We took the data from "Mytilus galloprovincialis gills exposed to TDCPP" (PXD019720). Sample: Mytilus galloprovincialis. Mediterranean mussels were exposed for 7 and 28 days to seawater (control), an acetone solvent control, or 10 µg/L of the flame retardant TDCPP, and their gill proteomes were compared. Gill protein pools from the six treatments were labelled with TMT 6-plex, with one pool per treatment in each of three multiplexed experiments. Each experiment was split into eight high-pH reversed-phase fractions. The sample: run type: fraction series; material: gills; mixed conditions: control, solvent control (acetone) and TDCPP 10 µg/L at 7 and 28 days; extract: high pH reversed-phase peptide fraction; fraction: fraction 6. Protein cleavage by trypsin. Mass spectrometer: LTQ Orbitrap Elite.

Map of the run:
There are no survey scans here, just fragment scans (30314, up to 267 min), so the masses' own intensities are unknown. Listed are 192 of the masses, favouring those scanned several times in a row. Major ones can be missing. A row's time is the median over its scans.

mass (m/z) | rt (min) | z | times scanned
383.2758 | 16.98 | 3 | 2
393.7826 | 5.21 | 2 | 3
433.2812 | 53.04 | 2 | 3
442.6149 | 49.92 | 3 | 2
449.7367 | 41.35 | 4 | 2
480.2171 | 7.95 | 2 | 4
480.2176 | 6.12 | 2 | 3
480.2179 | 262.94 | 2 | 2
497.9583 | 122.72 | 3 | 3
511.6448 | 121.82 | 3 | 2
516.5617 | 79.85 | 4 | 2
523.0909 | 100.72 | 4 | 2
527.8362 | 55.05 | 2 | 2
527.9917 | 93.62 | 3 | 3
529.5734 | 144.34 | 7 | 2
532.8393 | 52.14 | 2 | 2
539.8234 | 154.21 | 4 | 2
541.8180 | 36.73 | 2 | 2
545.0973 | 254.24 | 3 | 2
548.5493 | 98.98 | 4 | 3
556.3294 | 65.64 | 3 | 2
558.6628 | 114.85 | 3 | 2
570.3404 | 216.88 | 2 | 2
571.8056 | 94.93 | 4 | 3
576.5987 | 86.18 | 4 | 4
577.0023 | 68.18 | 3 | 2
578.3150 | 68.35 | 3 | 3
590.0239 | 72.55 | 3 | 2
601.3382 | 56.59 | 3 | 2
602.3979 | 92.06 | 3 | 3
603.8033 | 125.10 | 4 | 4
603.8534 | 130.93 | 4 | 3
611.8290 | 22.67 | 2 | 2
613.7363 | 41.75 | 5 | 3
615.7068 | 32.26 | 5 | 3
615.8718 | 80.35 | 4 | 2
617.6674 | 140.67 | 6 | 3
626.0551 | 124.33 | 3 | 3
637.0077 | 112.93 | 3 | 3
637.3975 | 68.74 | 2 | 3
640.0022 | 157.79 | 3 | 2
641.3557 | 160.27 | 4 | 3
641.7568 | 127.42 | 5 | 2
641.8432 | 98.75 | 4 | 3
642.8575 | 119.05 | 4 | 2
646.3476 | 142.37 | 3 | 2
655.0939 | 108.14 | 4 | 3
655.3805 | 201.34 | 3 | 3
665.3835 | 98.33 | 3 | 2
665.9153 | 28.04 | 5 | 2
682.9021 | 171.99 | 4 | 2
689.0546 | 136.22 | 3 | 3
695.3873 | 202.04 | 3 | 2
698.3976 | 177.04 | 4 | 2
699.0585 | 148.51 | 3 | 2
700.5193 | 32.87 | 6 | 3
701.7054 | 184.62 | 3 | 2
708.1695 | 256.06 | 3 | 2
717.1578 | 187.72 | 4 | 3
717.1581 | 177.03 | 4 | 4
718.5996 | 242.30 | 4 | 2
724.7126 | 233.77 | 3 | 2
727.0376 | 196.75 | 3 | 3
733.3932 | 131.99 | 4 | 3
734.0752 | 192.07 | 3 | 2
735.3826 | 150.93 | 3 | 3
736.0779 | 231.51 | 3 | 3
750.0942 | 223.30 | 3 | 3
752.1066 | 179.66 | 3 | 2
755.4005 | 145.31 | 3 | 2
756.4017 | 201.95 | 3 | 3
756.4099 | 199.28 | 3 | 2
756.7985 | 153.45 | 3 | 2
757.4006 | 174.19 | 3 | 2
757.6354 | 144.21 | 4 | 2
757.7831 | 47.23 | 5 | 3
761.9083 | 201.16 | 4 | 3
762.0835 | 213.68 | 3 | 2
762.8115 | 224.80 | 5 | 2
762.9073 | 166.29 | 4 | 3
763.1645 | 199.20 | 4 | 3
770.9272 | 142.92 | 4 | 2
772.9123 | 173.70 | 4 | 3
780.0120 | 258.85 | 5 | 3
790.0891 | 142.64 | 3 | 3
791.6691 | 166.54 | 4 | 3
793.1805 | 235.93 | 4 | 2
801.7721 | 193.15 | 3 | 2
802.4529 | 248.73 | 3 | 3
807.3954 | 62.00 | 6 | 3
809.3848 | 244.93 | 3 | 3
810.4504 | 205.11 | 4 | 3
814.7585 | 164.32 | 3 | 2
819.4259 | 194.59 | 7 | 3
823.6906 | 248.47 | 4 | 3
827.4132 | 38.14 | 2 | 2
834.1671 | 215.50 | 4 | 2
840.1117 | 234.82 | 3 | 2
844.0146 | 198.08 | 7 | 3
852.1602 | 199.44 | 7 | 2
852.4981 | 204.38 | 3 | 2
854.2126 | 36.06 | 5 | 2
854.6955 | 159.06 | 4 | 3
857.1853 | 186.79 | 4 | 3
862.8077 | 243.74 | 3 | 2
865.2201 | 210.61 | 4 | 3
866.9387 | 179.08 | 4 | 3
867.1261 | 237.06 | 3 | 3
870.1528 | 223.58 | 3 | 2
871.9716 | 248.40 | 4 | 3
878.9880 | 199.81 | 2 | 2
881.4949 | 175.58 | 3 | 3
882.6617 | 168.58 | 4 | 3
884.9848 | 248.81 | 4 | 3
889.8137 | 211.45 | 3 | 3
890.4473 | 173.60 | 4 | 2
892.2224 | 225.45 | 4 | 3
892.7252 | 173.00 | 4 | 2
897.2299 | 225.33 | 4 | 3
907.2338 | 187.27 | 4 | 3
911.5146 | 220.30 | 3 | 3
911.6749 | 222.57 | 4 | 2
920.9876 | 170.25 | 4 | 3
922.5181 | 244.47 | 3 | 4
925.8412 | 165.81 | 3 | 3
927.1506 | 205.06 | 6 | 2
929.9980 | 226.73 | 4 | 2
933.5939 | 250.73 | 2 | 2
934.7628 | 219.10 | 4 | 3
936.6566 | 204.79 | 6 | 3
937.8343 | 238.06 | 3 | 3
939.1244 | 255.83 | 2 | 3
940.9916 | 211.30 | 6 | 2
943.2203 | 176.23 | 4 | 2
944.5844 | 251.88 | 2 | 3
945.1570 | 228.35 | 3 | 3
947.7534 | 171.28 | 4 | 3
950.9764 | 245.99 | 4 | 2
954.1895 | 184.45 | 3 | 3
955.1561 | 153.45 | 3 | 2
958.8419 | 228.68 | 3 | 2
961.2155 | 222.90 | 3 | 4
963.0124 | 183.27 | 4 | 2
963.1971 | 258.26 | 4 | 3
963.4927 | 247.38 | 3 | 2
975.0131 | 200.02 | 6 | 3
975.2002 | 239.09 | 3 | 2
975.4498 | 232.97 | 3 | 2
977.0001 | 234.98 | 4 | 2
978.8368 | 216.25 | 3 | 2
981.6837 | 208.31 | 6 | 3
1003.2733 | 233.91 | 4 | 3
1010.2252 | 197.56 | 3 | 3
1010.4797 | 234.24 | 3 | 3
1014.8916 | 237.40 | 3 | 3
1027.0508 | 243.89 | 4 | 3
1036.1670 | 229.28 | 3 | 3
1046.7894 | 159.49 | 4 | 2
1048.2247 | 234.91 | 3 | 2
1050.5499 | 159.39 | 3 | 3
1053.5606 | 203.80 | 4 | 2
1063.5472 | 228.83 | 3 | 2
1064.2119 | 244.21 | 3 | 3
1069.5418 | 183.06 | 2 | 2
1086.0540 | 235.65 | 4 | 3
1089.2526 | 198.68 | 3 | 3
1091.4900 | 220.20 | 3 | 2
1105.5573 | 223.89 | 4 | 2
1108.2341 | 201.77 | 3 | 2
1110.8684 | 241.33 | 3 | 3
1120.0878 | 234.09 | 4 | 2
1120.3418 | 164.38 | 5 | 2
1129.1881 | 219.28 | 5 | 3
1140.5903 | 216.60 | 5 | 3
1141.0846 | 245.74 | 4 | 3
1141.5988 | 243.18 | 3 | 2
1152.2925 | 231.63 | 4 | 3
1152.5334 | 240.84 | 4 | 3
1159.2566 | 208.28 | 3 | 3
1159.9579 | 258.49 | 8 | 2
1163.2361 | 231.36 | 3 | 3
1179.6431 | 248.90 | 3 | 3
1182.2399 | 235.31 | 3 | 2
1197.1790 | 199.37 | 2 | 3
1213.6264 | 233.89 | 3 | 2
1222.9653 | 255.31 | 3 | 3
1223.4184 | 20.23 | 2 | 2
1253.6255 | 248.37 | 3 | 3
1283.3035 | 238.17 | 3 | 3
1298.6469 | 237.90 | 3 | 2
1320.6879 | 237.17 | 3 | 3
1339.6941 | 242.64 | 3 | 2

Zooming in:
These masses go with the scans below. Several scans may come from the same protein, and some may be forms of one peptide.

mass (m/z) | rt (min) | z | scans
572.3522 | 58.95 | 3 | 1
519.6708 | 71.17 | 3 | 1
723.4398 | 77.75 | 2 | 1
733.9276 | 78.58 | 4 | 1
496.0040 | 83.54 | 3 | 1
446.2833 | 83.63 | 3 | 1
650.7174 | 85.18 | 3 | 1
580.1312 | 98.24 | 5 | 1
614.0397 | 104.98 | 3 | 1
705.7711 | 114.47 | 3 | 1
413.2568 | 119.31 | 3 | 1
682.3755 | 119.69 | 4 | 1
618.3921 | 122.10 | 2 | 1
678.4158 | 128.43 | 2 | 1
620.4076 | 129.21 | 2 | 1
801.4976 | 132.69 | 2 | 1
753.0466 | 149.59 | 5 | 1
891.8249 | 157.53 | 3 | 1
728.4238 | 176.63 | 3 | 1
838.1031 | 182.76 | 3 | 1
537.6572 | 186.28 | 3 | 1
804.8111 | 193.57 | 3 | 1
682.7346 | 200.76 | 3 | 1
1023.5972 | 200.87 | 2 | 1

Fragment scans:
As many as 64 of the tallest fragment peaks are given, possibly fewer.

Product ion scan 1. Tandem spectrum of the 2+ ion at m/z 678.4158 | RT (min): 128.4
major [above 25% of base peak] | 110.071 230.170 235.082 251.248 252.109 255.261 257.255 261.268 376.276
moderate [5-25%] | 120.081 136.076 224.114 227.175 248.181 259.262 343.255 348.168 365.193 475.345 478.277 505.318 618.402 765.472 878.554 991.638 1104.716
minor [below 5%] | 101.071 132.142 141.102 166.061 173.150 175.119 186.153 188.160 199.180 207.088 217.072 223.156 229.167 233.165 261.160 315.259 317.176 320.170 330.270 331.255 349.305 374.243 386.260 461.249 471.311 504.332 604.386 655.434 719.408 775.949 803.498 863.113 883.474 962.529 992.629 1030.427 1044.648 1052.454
Putative peptide: NHILLFLEK(+229.16), probability 0.99
Identified fragments: 252.11 b2, 230.17 intact tag, 235.08 b2-NH3, 110.07 immonium H, 376.28 y1, 765.47 y4, 365.19 b3, 505.32 y2, 120.08 immonium F, 878.55 y5, 618.40 y3, 991.64 y6, 224.11 a2, 348.17 b3-NH3, 478.28 b4, 1104.72 y7, 461.25 b4-NH3, 374.24 LLF internal

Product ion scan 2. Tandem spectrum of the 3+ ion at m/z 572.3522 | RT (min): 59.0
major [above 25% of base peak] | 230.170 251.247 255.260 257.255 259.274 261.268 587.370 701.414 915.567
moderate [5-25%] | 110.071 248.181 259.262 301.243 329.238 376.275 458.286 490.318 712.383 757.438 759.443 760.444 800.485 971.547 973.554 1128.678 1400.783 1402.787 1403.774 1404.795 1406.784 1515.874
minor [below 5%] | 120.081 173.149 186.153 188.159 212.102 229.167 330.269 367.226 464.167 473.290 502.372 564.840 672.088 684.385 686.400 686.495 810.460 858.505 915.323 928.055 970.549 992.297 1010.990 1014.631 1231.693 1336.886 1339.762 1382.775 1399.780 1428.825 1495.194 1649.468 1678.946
Putative peptide: (+229.16)-VK(+229.16)NDVNPNK(+229.16), probability 0.99
Identified fragments: 587.37 y3, 230.17 intact tag, 915.57 b4, 701.41 y4, 376.28 y1, 490.32 y2, 800.49 y5, 1128.68 b6, 458.29 b4++, 329.24 b1, 301.24 a1, 684.39 y4-NH3, 1014.63 b5, 473.29 y2-NH3, 1339.76 b8, 564.84 b6++, 686.40 K(+229.16)NDV internal, 686.50 b2

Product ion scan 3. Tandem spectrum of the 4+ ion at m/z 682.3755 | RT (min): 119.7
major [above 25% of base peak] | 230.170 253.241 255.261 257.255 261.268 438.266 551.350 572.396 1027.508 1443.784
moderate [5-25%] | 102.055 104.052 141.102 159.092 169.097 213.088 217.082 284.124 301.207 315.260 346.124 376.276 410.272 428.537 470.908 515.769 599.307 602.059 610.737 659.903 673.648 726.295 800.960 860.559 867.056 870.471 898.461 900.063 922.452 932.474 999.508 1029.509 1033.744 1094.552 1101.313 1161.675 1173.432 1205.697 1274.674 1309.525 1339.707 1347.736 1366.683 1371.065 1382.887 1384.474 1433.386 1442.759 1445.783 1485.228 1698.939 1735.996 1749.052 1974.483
Putative peptide: (+229.16)-AHLMSEEVPADWDSK(+229.16)PVK(+229.16), probability 0.90
Identified fragments: 438.27 b2, 572.40 y3, 1027.51 b7, 551.35 b3, 230.17 intact tag, 898.46 b6, 999.51 a7, 284.12 PAD internal, 376.28 y1, 870.47 a6, 102.06 immonium E, 301.21 b1, 346.12 SEE internal, 159.09 immonium W, 800.96 y10++, 410.27 a2, 104.05 immonium M

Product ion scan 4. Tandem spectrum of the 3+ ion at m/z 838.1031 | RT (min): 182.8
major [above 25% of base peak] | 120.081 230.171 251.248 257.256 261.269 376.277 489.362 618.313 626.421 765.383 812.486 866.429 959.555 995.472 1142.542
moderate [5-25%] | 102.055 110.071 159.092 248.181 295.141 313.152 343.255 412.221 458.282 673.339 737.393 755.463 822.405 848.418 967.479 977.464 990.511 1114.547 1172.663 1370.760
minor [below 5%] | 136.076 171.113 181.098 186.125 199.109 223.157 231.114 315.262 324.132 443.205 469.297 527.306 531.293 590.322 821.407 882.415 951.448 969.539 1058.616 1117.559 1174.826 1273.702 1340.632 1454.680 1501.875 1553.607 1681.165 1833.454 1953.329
Putative peptide: (+229.16)-IDC(+57.02)FTEFPTNVFGEHLK(+229.16), probability 0.99
Identified fragments: 995.47 b6, 1142.54 b7, 120.08 immonium F, 376.28 y1, 489.36 y2, 812.49 y5, 959.56 y6, 866.43 b5, 230.17 intact tag, 618.31 b3, 765.38 b4, 626.42 y3, 967.48 a6, 1114.55 a7, 110.07 immonium H, 458.28 b2, 848.42 b5-H2O, 977.46 b6-H2O, 313.15 PTN internal, 755.46 y4, 1172.66 y8, 1370.76 y10, 295.14 PTN-H2O internal, 343.26 b1, 102.06 immonium E, 412.22 PTNV internal, 1454.68 b10, 181.10 PT-H2O internal, 199.11 PT internal, 171.11 PT-CO internal, 1058.62 y7, 324.13 GEH internal, 1340.63 b9, 1273.70 y9, 590.32 a3, 315.26 a1

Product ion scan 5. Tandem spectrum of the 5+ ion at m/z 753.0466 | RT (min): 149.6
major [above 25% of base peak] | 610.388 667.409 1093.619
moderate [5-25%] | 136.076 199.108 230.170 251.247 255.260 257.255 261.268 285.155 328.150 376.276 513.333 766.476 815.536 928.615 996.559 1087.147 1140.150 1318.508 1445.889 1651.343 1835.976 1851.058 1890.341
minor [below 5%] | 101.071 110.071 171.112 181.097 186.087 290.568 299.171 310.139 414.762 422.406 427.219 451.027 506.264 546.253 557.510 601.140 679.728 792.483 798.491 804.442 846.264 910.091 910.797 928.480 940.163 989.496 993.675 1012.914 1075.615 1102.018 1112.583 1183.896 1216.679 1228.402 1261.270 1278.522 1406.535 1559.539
Putative peptide: (+229.16)-K(+229.16)VEIPLK(+229.16)ETPEGYVGQLVPTEVGPHK(+229.16), probability 0.90
Identified fragments: 1093.62 y8, 667.41 y4, 610.39 y3, 376.28 y1, 513.33 y2, 996.56 y7, 230.17 intact tag, 928.62 b4, 328.15 ETP internal, 766.48 y5, 136.08 immonium Y, 815.54 b3, 285.16 VGQ internal, 199.11 TP internal, 101.07 immonium Q, 110.07 immonium H, 186.09 GQ internal, 1075.62 y8-H2O, 546.25 PEGYV internal, 310.14 ETP-H2O internal, 299.17 GQL internal, 181.10 TP-H2O internal, 427.22 VPTE internal, 798.49 PLK(+229.16)ET internal, 171.11 TP-CO internal

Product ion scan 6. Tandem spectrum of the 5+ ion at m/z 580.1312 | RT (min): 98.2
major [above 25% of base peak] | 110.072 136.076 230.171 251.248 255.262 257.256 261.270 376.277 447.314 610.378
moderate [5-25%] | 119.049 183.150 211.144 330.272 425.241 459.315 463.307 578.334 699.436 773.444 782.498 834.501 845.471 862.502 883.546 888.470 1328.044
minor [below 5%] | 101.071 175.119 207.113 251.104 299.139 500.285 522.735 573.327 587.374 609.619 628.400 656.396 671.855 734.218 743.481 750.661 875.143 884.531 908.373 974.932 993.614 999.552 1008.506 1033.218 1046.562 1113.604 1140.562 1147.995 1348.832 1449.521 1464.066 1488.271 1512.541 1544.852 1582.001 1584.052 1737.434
Putative peptide: (+229.16)-RLEAYHNQTK(+229.16)PLVDYYAK(+229.16), probability 0.99
Identified fragments: 136.08 immonium Y, 447.31 y2, 230.17 intact tag, 376.28 y1, 610.38 y3, 110.07 immonium H, 773.44 y4, 862.50 b5, 888.47 y5, 425.24 PLVD internal, 183.15 PL-CO internal, 834.50 a5, 211.14 PL internal, 699.44 b4, 459.32 TK(+229.16) internal, 845.47 b5-NH3, 628.40 b3, 999.55 b6, 671.86 b9++, 1113.60 b7, 500.29 b6++, 587.37 QTK(+229.16) internal, 101.07 immonium Q

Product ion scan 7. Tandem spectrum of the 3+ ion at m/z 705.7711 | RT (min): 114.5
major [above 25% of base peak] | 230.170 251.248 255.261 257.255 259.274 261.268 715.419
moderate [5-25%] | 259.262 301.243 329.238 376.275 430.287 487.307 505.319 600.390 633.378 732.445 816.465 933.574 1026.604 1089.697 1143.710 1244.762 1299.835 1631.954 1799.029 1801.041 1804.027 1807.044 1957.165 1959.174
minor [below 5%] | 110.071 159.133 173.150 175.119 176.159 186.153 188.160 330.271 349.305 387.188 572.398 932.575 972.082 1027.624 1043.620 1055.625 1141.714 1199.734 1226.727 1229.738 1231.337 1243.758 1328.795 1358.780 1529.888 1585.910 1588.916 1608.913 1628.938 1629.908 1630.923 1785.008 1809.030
Putative peptide: (+229.16)-VTGLDTPIK(+229.16)VQEK(+229.16), probability 0.99
Identified fragments: 230.17 intact tag, 715.42 b5, 329.24 b1, 816.47 b6, 732.45 y4, 633.38 y3, 301.24 a1, 376.28 y1, 1299.84 y7, 505.32 y2, 430.29 b2, 487.31 b3, 600.39 b4, 1026.60 b8, 1089.70 y5, 572.40 a4, 387.19 TGLD internal

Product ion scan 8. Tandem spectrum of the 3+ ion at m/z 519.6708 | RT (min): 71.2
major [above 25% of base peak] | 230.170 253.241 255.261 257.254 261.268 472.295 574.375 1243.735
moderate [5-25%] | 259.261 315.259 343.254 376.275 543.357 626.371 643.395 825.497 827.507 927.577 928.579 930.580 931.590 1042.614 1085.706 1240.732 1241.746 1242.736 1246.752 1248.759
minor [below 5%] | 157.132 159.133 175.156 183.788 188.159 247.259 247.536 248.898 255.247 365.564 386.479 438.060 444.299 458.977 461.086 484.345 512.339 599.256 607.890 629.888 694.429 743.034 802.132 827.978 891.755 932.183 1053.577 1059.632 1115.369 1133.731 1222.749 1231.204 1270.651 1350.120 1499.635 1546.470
Putative peptide: (+229.16)-IEPGK(+229.16)PTK(+229.16), probability 0.95
Identified fragments: 230.17 intact tag, 574.38 y3, 472.30 b2, 315.26 a1, 343.25 b1, 1085.71 y6, 543.36 y6++, 626.37 b4, 376.28 y1, 444.30 a2

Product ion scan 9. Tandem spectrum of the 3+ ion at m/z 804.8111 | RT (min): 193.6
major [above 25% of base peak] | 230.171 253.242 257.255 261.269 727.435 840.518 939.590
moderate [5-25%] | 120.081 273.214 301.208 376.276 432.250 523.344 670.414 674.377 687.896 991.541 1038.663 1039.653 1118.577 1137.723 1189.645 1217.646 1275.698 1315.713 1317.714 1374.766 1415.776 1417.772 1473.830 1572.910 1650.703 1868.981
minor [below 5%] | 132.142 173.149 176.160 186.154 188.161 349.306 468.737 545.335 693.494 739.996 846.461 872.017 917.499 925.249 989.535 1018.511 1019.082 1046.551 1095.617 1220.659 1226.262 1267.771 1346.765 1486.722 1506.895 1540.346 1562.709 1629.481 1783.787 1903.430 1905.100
Putative peptide: (+229.16)-AMIEK(+229.16)DEVVVIGFFK(+229.16), probability 0.99
Identified fragments: 727.44 y4, 230.17 intact tag, 840.52 y5, 939.59 y6, 523.34 y2, 376.28 y1, 1473.83 b9, 1038.66 y7, 1374.77 b8, 432.25 b2, 674.38 b4, 670.41 y3, 301.21 b1, 120.08 immonium F, 1275.70 b7, 1137.72 y8, 1572.91 b10, 687.90 b8++, 273.21 a1, 872.02 b12++, 545.34 b3, 1019.08 b14++

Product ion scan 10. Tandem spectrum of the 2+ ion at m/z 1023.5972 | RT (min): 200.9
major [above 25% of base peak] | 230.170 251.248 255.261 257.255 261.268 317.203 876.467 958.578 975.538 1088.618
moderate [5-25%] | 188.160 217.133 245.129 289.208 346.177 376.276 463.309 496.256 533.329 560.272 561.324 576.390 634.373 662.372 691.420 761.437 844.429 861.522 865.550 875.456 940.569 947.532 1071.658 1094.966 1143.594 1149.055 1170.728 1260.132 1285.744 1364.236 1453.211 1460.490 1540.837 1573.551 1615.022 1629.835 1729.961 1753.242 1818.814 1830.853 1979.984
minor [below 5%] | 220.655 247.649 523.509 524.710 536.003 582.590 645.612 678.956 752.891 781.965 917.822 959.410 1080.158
Putative peptide: (+229.16)-SPFTVDVIPGIDLSK(+229.16), probability 0.99
Identified fragments: 876.47 b6, 958.58 y7, 230.17 intact tag, 975.54 b7, 1088.62 b8, 317.20 b1, 560.27 PFTVD internal, 463.31 y2, 576.39 y3, 289.21 a1, 376.28 y1, 662.37 b4, 561.32 b3, 1071.66 y8, 691.42 y4, 245.13 PF internal, 634.37 y10-H2O++, 346.18 PFT internal, 761.44 b5, 940.57 y7-H2O, 1170.73 y9, 217.13 PF-CO internal, 861.52 y6, 533.33 a3

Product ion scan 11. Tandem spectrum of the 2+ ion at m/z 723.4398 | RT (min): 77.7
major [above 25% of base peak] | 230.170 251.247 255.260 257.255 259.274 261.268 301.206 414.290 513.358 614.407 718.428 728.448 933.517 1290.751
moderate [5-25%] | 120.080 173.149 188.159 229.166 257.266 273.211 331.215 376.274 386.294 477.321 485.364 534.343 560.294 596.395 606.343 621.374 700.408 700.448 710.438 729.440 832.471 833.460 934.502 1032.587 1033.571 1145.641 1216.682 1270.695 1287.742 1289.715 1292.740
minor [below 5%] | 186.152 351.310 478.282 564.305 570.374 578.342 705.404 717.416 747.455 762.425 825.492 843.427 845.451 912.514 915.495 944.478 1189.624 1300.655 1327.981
Putative peptide: (+229.16)-AIVTNPSGTK(+229.16), probability 0.99
Identified fragments: 718.43 y5, 230.17 intact tag, 414.29 b2, 301.21 b1, 513.36 b3, 614.41 b4, 933.52 y7, 728.45 b5, 273.21 a1, 832.47 y6, 386.29 a2, 376.27 y1, 1032.59 y8, 534.34 y3, 477.32 y2, 485.36 a3, 710.44 b5-H2O, 621.37 y4, 596.40 b4-H2O, 700.45 a5

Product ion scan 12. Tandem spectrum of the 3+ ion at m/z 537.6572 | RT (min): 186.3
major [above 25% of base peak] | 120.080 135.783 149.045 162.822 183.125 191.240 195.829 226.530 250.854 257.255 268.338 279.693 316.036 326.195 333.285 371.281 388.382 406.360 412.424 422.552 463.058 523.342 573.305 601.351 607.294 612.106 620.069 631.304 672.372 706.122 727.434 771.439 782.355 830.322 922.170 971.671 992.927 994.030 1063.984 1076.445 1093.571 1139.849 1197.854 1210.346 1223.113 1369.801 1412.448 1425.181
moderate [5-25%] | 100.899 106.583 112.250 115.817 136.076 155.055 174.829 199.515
Compared with scan 9, this peptide measures about 801.46 Da lighter. Recurring here: that scan's y2 and y4. Shifted by that mass: scan 9's b8 to 573.31 (b3 here), b9 to 672.37 (b4 here), b10 to 771.44 (b5 here).
Putative peptide: (+229.16)-DEVVVIGFFK(+229.16), probability 0.99
Identified fragments: 672.37 b4, 727.43 y4, 771.44 b5, 573.31 b3, 120.08 immonium F, 523.34 y2

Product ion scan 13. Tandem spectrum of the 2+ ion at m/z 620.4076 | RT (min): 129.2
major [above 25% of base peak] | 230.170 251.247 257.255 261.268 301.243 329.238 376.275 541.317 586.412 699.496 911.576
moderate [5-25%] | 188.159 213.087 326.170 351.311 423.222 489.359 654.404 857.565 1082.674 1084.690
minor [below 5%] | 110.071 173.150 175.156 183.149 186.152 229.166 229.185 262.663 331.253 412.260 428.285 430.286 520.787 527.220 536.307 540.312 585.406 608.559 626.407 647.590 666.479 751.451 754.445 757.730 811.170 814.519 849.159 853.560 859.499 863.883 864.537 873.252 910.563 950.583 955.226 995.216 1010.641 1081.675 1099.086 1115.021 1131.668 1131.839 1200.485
Putative peptide: (+229.16)-VPDIPIK(+229.16), probability 0.98
Identified fragments: 586.41 y3, 230.17 intact tag, 911.58 y6, 301.24 a1, 541.32 b3, 329.24 b1, 699.50 y4, 376.28 y1, 213.09 PD internal, 654.40 b4, 489.36 y2, 326.17 PDI internal, 423.22 PDIP internal, 814.52 y5, 751.45 b5, 536.31 PDIPI internal, 626.41 a4, 864.54 b6

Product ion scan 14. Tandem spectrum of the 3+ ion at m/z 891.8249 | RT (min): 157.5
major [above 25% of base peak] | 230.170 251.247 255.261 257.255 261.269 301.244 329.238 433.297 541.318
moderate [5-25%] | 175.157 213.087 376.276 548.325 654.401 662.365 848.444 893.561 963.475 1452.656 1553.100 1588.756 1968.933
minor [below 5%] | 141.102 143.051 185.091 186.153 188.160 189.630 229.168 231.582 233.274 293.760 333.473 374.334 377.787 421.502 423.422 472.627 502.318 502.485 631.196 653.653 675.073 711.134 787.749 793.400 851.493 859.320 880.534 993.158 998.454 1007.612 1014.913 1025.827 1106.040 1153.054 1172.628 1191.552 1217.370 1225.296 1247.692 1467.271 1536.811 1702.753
Against scan 13, this peptide measures about 1433.65 Da heavier. The peaks in common include that scan's b1, b3, b4 and y1.
Putative peptide: (+229.16)-VPDIPIK(+229.16)NFNNDWNN(+0.98)GK(+229.16), probability 0.99
Identified fragments: 230.17 intact tag, 433.30 y2, 301.24 a1, 541.32 b3, 329.24 b1, 963.48 y6, 548.33 y3, 893.56 PDIPIK(+229.16) internal, 848.44 y5, 376.28 y1, 662.37 y4, 1452.66 y10, 654.40 b4, 1191.55 y8

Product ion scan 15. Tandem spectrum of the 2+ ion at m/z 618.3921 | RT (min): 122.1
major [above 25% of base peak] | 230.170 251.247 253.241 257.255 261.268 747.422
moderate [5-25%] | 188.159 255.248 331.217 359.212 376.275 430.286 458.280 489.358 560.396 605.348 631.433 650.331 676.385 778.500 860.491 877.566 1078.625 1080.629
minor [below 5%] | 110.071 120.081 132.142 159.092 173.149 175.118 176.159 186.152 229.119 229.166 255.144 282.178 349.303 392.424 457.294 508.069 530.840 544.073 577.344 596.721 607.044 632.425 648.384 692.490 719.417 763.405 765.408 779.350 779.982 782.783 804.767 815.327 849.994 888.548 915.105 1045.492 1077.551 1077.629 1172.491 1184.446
Putative peptide: (+229.16)-EVFAAIK(+229.16), probability 0.99
Identified fragments: 230.17 intact tag, 747.42 b5, 676.39 b4, 359.21 b1, 376.28 y1, 458.28 b2, 605.35 b3, 560.40 y3, 331.22 a1, 778.50 y5, 430.29 a2, 877.57 y6, 489.36 y2, 631.43 y4, 120.08 immonium F

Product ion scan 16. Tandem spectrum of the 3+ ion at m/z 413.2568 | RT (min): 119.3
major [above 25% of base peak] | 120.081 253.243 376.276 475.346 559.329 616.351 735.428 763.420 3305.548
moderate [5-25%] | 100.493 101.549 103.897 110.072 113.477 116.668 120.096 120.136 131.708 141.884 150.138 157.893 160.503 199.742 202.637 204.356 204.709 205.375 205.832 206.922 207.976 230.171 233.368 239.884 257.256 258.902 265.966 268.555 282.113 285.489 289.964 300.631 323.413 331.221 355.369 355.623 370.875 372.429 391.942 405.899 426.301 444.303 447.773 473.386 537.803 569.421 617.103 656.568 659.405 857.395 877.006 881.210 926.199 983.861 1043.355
Putative peptide: (+229.16)-TLDGFVK(+229.16), probability 0.99
Identified fragments: 120.08 immonium F, 376.28 y1, 616.35 b4, 559.33 b3, 475.35 y2, 735.43 a5, 763.42 b5, 230.17 intact tag, 444.30 b2, 331.22 b1

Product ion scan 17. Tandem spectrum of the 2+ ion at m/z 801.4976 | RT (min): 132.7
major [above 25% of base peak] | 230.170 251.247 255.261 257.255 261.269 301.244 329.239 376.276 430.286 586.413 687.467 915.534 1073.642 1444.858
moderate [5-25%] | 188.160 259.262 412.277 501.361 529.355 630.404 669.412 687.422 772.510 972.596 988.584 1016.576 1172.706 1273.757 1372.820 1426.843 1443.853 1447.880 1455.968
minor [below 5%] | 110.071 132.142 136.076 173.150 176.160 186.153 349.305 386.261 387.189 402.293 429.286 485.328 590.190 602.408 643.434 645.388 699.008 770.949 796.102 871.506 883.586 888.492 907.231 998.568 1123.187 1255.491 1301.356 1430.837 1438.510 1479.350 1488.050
Putative peptide: (+229.16)-VTVTGLDTPIK(+229.16), probability 0.99
Identified fragments: 230.17 intact tag, 586.41 y3, 915.53 b7, 687.47 y4, 430.29 b2, 376.28 y1, 329.24 b1, 1073.64 y8, 301.24 a1, 529.36 b3, 1273.76 y10, 1016.58 b8, 630.40 b4, 687.42 b5, 972.60 y7, 1172.71 y9, 501.36 a3, 988.58 a8, 412.28 b2-H2O, 669.41 b5-H2O, 998.57 b8-H2O, 402.29 a2, 387.19 TGLD internal, 602.41 a4

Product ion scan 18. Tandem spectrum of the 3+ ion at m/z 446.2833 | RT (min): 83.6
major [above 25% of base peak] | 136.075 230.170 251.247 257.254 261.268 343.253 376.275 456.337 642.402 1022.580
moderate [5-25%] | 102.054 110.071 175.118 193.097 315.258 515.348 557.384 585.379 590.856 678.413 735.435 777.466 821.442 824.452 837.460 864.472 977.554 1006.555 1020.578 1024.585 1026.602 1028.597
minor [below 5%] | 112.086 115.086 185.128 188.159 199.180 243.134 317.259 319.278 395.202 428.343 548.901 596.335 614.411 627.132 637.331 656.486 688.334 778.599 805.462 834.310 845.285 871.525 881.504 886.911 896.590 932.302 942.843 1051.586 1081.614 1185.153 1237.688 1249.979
Putative peptide: (+229.16)-ILEGYRK(+229.16), probability 0.85
Identified fragments: 230.17 intact tag, 136.08 immonium Y, 456.34 b2, 376.28 y1, 642.40 b4, 343.25 b1, 735.44 y4-NH3, 315.26 a1, 515.35 y2-NH3, 585.38 b3, 864.47 y5-NH3, 678.41 y3-NH3, 557.38 a3, 977.55 y6-NH3, 102.05 immonium E, 777.47 a5, 805.46 b5, 881.50 y5, 112.09 immonium R-NH3, 428.34 a2

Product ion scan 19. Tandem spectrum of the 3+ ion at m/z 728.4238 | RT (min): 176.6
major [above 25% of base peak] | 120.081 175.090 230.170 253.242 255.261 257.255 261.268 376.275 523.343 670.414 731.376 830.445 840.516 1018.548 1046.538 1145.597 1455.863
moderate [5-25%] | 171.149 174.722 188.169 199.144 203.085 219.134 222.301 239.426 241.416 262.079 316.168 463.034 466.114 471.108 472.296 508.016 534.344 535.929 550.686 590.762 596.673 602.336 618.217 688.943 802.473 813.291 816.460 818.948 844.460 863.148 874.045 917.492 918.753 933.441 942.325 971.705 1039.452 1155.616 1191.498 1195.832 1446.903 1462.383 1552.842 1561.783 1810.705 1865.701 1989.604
Against scan 9, this peptide measures about 229.16 Da lighter. The peaks in common include that scan's y1, y2, y3 and y5. Shifted by that mass: scan 9's b2 to 203.09, b3 to 316.17, b7 to 1046.54, b8 to 1145.60.
Putative peptide: AMIEK(+229.16)DEVVVIGFFK(+229.16), probability 0.99
Identified fragments: 230.17 intact tag, 1046.54 b7, 840.52 y5, 1145.60 b8, 523.34 y2, 731.38 EK(+229.16)DE internal, 376.28 y1, 175.09 a2, 1018.55 a7, 670.41 y3, 120.08 immonium F, 917.49 b6, 203.09 b2, 602.34 EK(+229.16)D internal, 802.47 b5, 316.17 b3

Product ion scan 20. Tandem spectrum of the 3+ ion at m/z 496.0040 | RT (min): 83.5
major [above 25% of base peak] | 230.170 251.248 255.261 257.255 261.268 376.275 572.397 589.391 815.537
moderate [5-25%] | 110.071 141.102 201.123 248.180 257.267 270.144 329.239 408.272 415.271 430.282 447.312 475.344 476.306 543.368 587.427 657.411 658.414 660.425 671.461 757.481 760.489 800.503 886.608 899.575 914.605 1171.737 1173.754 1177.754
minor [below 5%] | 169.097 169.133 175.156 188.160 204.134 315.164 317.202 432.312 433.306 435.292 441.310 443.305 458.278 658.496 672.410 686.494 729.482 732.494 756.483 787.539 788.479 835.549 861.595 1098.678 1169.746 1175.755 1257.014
Putative peptide: (+229.16)-K(+229.16)VEVPVK(+229.16), probability 0.99
Identified fragments: 572.40 y3, 230.17 intact tag, 376.28 y1, 815.54 b3, 914.61 b4, 899.58 y6, 475.34 y2, 587.43 b1, 886.61 a4, 800.50 y5, 671.46 y4, 408.27 b3++, 686.49 b2, 787.54 a3, 658.50 a2

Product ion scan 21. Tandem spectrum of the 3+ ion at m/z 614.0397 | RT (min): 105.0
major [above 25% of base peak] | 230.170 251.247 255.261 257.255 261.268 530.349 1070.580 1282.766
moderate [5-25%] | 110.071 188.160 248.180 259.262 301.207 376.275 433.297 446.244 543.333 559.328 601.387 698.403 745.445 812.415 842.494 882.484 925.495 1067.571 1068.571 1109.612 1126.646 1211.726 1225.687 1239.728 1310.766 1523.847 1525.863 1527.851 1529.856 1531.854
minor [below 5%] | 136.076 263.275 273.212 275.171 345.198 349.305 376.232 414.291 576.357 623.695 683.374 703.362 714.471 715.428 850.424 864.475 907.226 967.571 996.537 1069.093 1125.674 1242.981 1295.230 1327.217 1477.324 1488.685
Putative peptide: (+229.16)-DTIRPSINLAPGK(+229.16), probability 0.99
Identified fragments: 530.35 y3, 230.17 intact tag, 1282.77 a10, 698.40 b4-NH3, 376.28 y1, 601.39 y4, 433.30 y2, 1310.77 b10, 1211.73 a9, 882.48 b6-NH3, 1109.61 b8-NH3, 1239.73 b9, 1126.65 b8, 559.33 b3, 446.24 b2, 345.20 b1, 1125.67 y9, 715.43 b4, 714.47 y5

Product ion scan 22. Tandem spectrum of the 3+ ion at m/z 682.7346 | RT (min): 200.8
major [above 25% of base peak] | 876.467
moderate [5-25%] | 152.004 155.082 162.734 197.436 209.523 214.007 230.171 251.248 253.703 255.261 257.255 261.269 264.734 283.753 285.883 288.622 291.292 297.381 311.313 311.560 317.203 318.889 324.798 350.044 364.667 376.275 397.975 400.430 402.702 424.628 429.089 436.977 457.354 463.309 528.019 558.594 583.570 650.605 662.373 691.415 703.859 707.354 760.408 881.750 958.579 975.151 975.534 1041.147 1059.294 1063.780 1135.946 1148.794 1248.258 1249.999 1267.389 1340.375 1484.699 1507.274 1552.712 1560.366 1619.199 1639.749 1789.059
The same neutral mass as scan 10, at another charge and at about the same time. Recurring here: scan 10's b1, b4, b6, b7, y1, y2, y4 and y7.
Putative peptide: (+229.16)-SPFTVDVIPGIDLSK(+229.16), probability 0.99
Identified fragments: 876.47 b6, 958.58 y7, 662.37 b4, 691.42 y4, 975.53 b7, 463.31 y2, 230.17 intact tag, 317.20 b1, 376.28 y1

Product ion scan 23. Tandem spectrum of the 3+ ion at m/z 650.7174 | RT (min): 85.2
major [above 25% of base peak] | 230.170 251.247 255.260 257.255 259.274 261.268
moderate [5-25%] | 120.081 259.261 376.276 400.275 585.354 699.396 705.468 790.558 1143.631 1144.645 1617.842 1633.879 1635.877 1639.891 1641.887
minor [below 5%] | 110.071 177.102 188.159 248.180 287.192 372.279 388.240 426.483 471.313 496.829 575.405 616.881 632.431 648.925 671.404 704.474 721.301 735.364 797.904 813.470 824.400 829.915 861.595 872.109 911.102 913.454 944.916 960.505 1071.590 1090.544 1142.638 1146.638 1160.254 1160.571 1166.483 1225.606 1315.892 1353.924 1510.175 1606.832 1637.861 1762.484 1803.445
Putative peptide: (+229.16)-GLANNFNEAGK(+229.16)K(+229.16), probability 0.90
Identified fragments: 230.17 intact tag, 585.35 b4, 376.28 y1, 699.40 b5, 790.56 y3, 120.08 immonium F, 400.28 b2, 287.19 b1, 960.51 b7, 372.28 a2, 861.60 y4, 471.31 b3, 671.40 a5

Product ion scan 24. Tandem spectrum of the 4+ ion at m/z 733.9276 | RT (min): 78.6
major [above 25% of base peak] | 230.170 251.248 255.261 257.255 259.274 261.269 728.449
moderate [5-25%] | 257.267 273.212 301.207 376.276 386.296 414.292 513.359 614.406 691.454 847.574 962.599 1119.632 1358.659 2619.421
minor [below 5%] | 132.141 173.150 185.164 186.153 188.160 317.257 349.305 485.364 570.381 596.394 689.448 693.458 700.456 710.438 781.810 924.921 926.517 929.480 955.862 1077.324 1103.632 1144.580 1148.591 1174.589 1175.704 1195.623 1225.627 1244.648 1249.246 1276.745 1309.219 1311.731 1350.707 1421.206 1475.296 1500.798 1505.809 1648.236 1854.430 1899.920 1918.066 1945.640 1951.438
Compared with scan 11, the neutral mass is about 1486.82 Da heavier. The peaks in common include scan 11's b1, b2, b3, b4, b5 and y1.
Putative peptide: (+229.16)-AIVTNPSGTK(+229.16)NDTNVDNK(+229.16)K(+229.16), probability 0.99
Identified fragments: 230.17 intact tag, 728.45 b5, 414.29 b2, 301.21 b1, 513.36 b3, 962.60 y4, 614.41 b4, 847.57 y3, 273.21 a1, 386.30 a2, 376.28 y1, 596.39 b4-H2O, 1276.75 y7, 1505.81 y9, 1175.70 y6, 485.36 a3, 710.44 b5-H2O, 700.46 a5

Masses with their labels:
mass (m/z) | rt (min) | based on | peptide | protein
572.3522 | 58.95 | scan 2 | (+229.16)-VK(+229.16)NDVNPNK(+229.16) | Calponin-homology (CH) domain-containing protein (A0A8B6CDM1)
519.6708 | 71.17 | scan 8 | (+229.16)-IEPGK(+229.16)PTK(+229.16) | Calponin-homology (CH) domain-containing protein (A0A8B6CDM1)
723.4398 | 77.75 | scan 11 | (+229.16)-AIVTNPSGTK(+229.16) | Calponin-homology (CH) domain-containing protein (A0A8B6CDM1)
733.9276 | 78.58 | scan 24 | (+229.16)-AIVTNPSGTK(+229.16)NDTNVDNK(+229.16)K(+229.16) | Calponin-homology (CH) domain-containing protein (A0A8B6CDM1)
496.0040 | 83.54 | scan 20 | (+229.16)-K(+229.16)VEVPVK(+229.16) | Calponin-homology (CH) domain-containing protein (A0A8B6CDM1)
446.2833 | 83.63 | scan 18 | (+229.16)-ILEGYRK(+229.16) | Protein disulfide-isomerase (A0A8B6EJ02)
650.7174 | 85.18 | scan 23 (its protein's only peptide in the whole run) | (+229.16)-GLANNFNEAGK(+229.16)K(+229.16) | Cilia- and flagella-associated protein 54 (A0A8B6BSB9) (rests on one peptide)
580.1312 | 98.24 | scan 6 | (+229.16)-RLEAYHNQTK(+229.16)PLVDYYAK(+229.16) | Adenylate kinase (A0A8B6GKD6)
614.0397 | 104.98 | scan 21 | (+229.16)-DTIRPSINLAPGK(+229.16) | Calponin-homology (CH) domain-containing protein (A0A8B6CDM1)
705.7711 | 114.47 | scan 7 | (+229.16)-VTGLDTPIK(+229.16)VQEK(+229.16) | Calponin-homology (CH) domain-containing protein (A0A8B6CDM1)
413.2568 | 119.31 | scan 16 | (+229.16)-TLDGFVK(+229.16) | Protein disulfide-isomerase (A0A8B6EJ02)
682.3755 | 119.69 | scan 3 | (+229.16)-AHLMSEEVPADWDSK(+229.16)PVK(+229.16) | Protein disulfide-isomerase (A0A8B6EJ02)
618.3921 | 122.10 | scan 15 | (+229.16)-EVFAAIK(+229.16) | Adenylate kinase (A0A8B6GKD6)
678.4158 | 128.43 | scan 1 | NHILLFLEK(+229.16) | Protein disulfide-isomerase (A0A8B6EJ02)
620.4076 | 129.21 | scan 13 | (+229.16)-VPDIPIK(+229.16) | Calponin-homology (CH) domain-containing protein (A0A8B6CDM1)
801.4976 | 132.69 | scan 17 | (+229.16)-VTVTGLDTPIK(+229.16) | Calponin-homology (CH) domain-containing protein (A0A8B6CDM1)
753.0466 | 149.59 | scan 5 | (+229.16)-K(+229.16)VEIPLK(+229.16)ETPEGYVGQLVPTEVGPHK(+229.16) | Calponin-homology (CH) domain-containing protein (A0A8B6CDM1)
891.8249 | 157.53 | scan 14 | (+229.16)-VPDIPIK(+229.16)NFNNDWNN(+0.98)GK(+229.16) | Calponin-homology (CH) domain-containing protein (A0A8B6CDM1)
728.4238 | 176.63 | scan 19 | AMIEK(+229.16)DEVVVIGFFK(+229.16) | Protein disulfide-isomerase (A0A8B6EJ02)
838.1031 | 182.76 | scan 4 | (+229.16)-IDC(+57.02)FTEFPTNVFGEHLK(+229.16) | Nucleolar protein 56 (A0A3L5TU74)
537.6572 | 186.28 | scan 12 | (+229.16)-DEVVVIGFFK(+229.16) | Protein disulfide-isomerase (A0A8B6EJ02)
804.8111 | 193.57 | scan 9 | (+229.16)-AMIEK(+229.16)DEVVVIGFFK(+229.16) | Protein disulfide-isomerase (A0A8B6EJ02)
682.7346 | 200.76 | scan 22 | (+229.16)-SPFTVDVIPGIDLSK(+229.16) | Calponin-homology (CH) domain-containing protein (A0A8B6CDM1)
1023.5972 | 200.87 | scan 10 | (+229.16)-SPFTVDVIPGIDLSK(+229.16) | Calponin-homology (CH) domain-containing protein (A0A8B6CDM1)

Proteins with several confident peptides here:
- Scans 1, 3, 9, 12, 16, 18 and 19: 6 peptides of Protein disulfide-isomerase (MGAL_10B011470, A0A8B6EJ02). These scans cover residues 144-158, 251-259, 267-273, 349-366 and 457-463 of its 497 residues.
- Scans 2, 5, 7, 8, 10, 11, 13, 14, 17, 20, 21, 22 and 24: 12 peptides of Calponin-homology (CH) domain-containing protein (MGAL_10B092334B, A0A8B6CDM1). These scans cover residues 30-46, 278-290, 818-828, 993-1007, 1105-1117, 1145-1170, 1240-1246, 1377-1384, 1426-1444 and 1573-1581 of its 2730 residues.
- Scans 6 and 15: 2 peptides of Adenylate kinase (MGAL_10B014075, A0A8B6GKD6). These scans cover residues 183-200 and 215-221 of its 249 residues.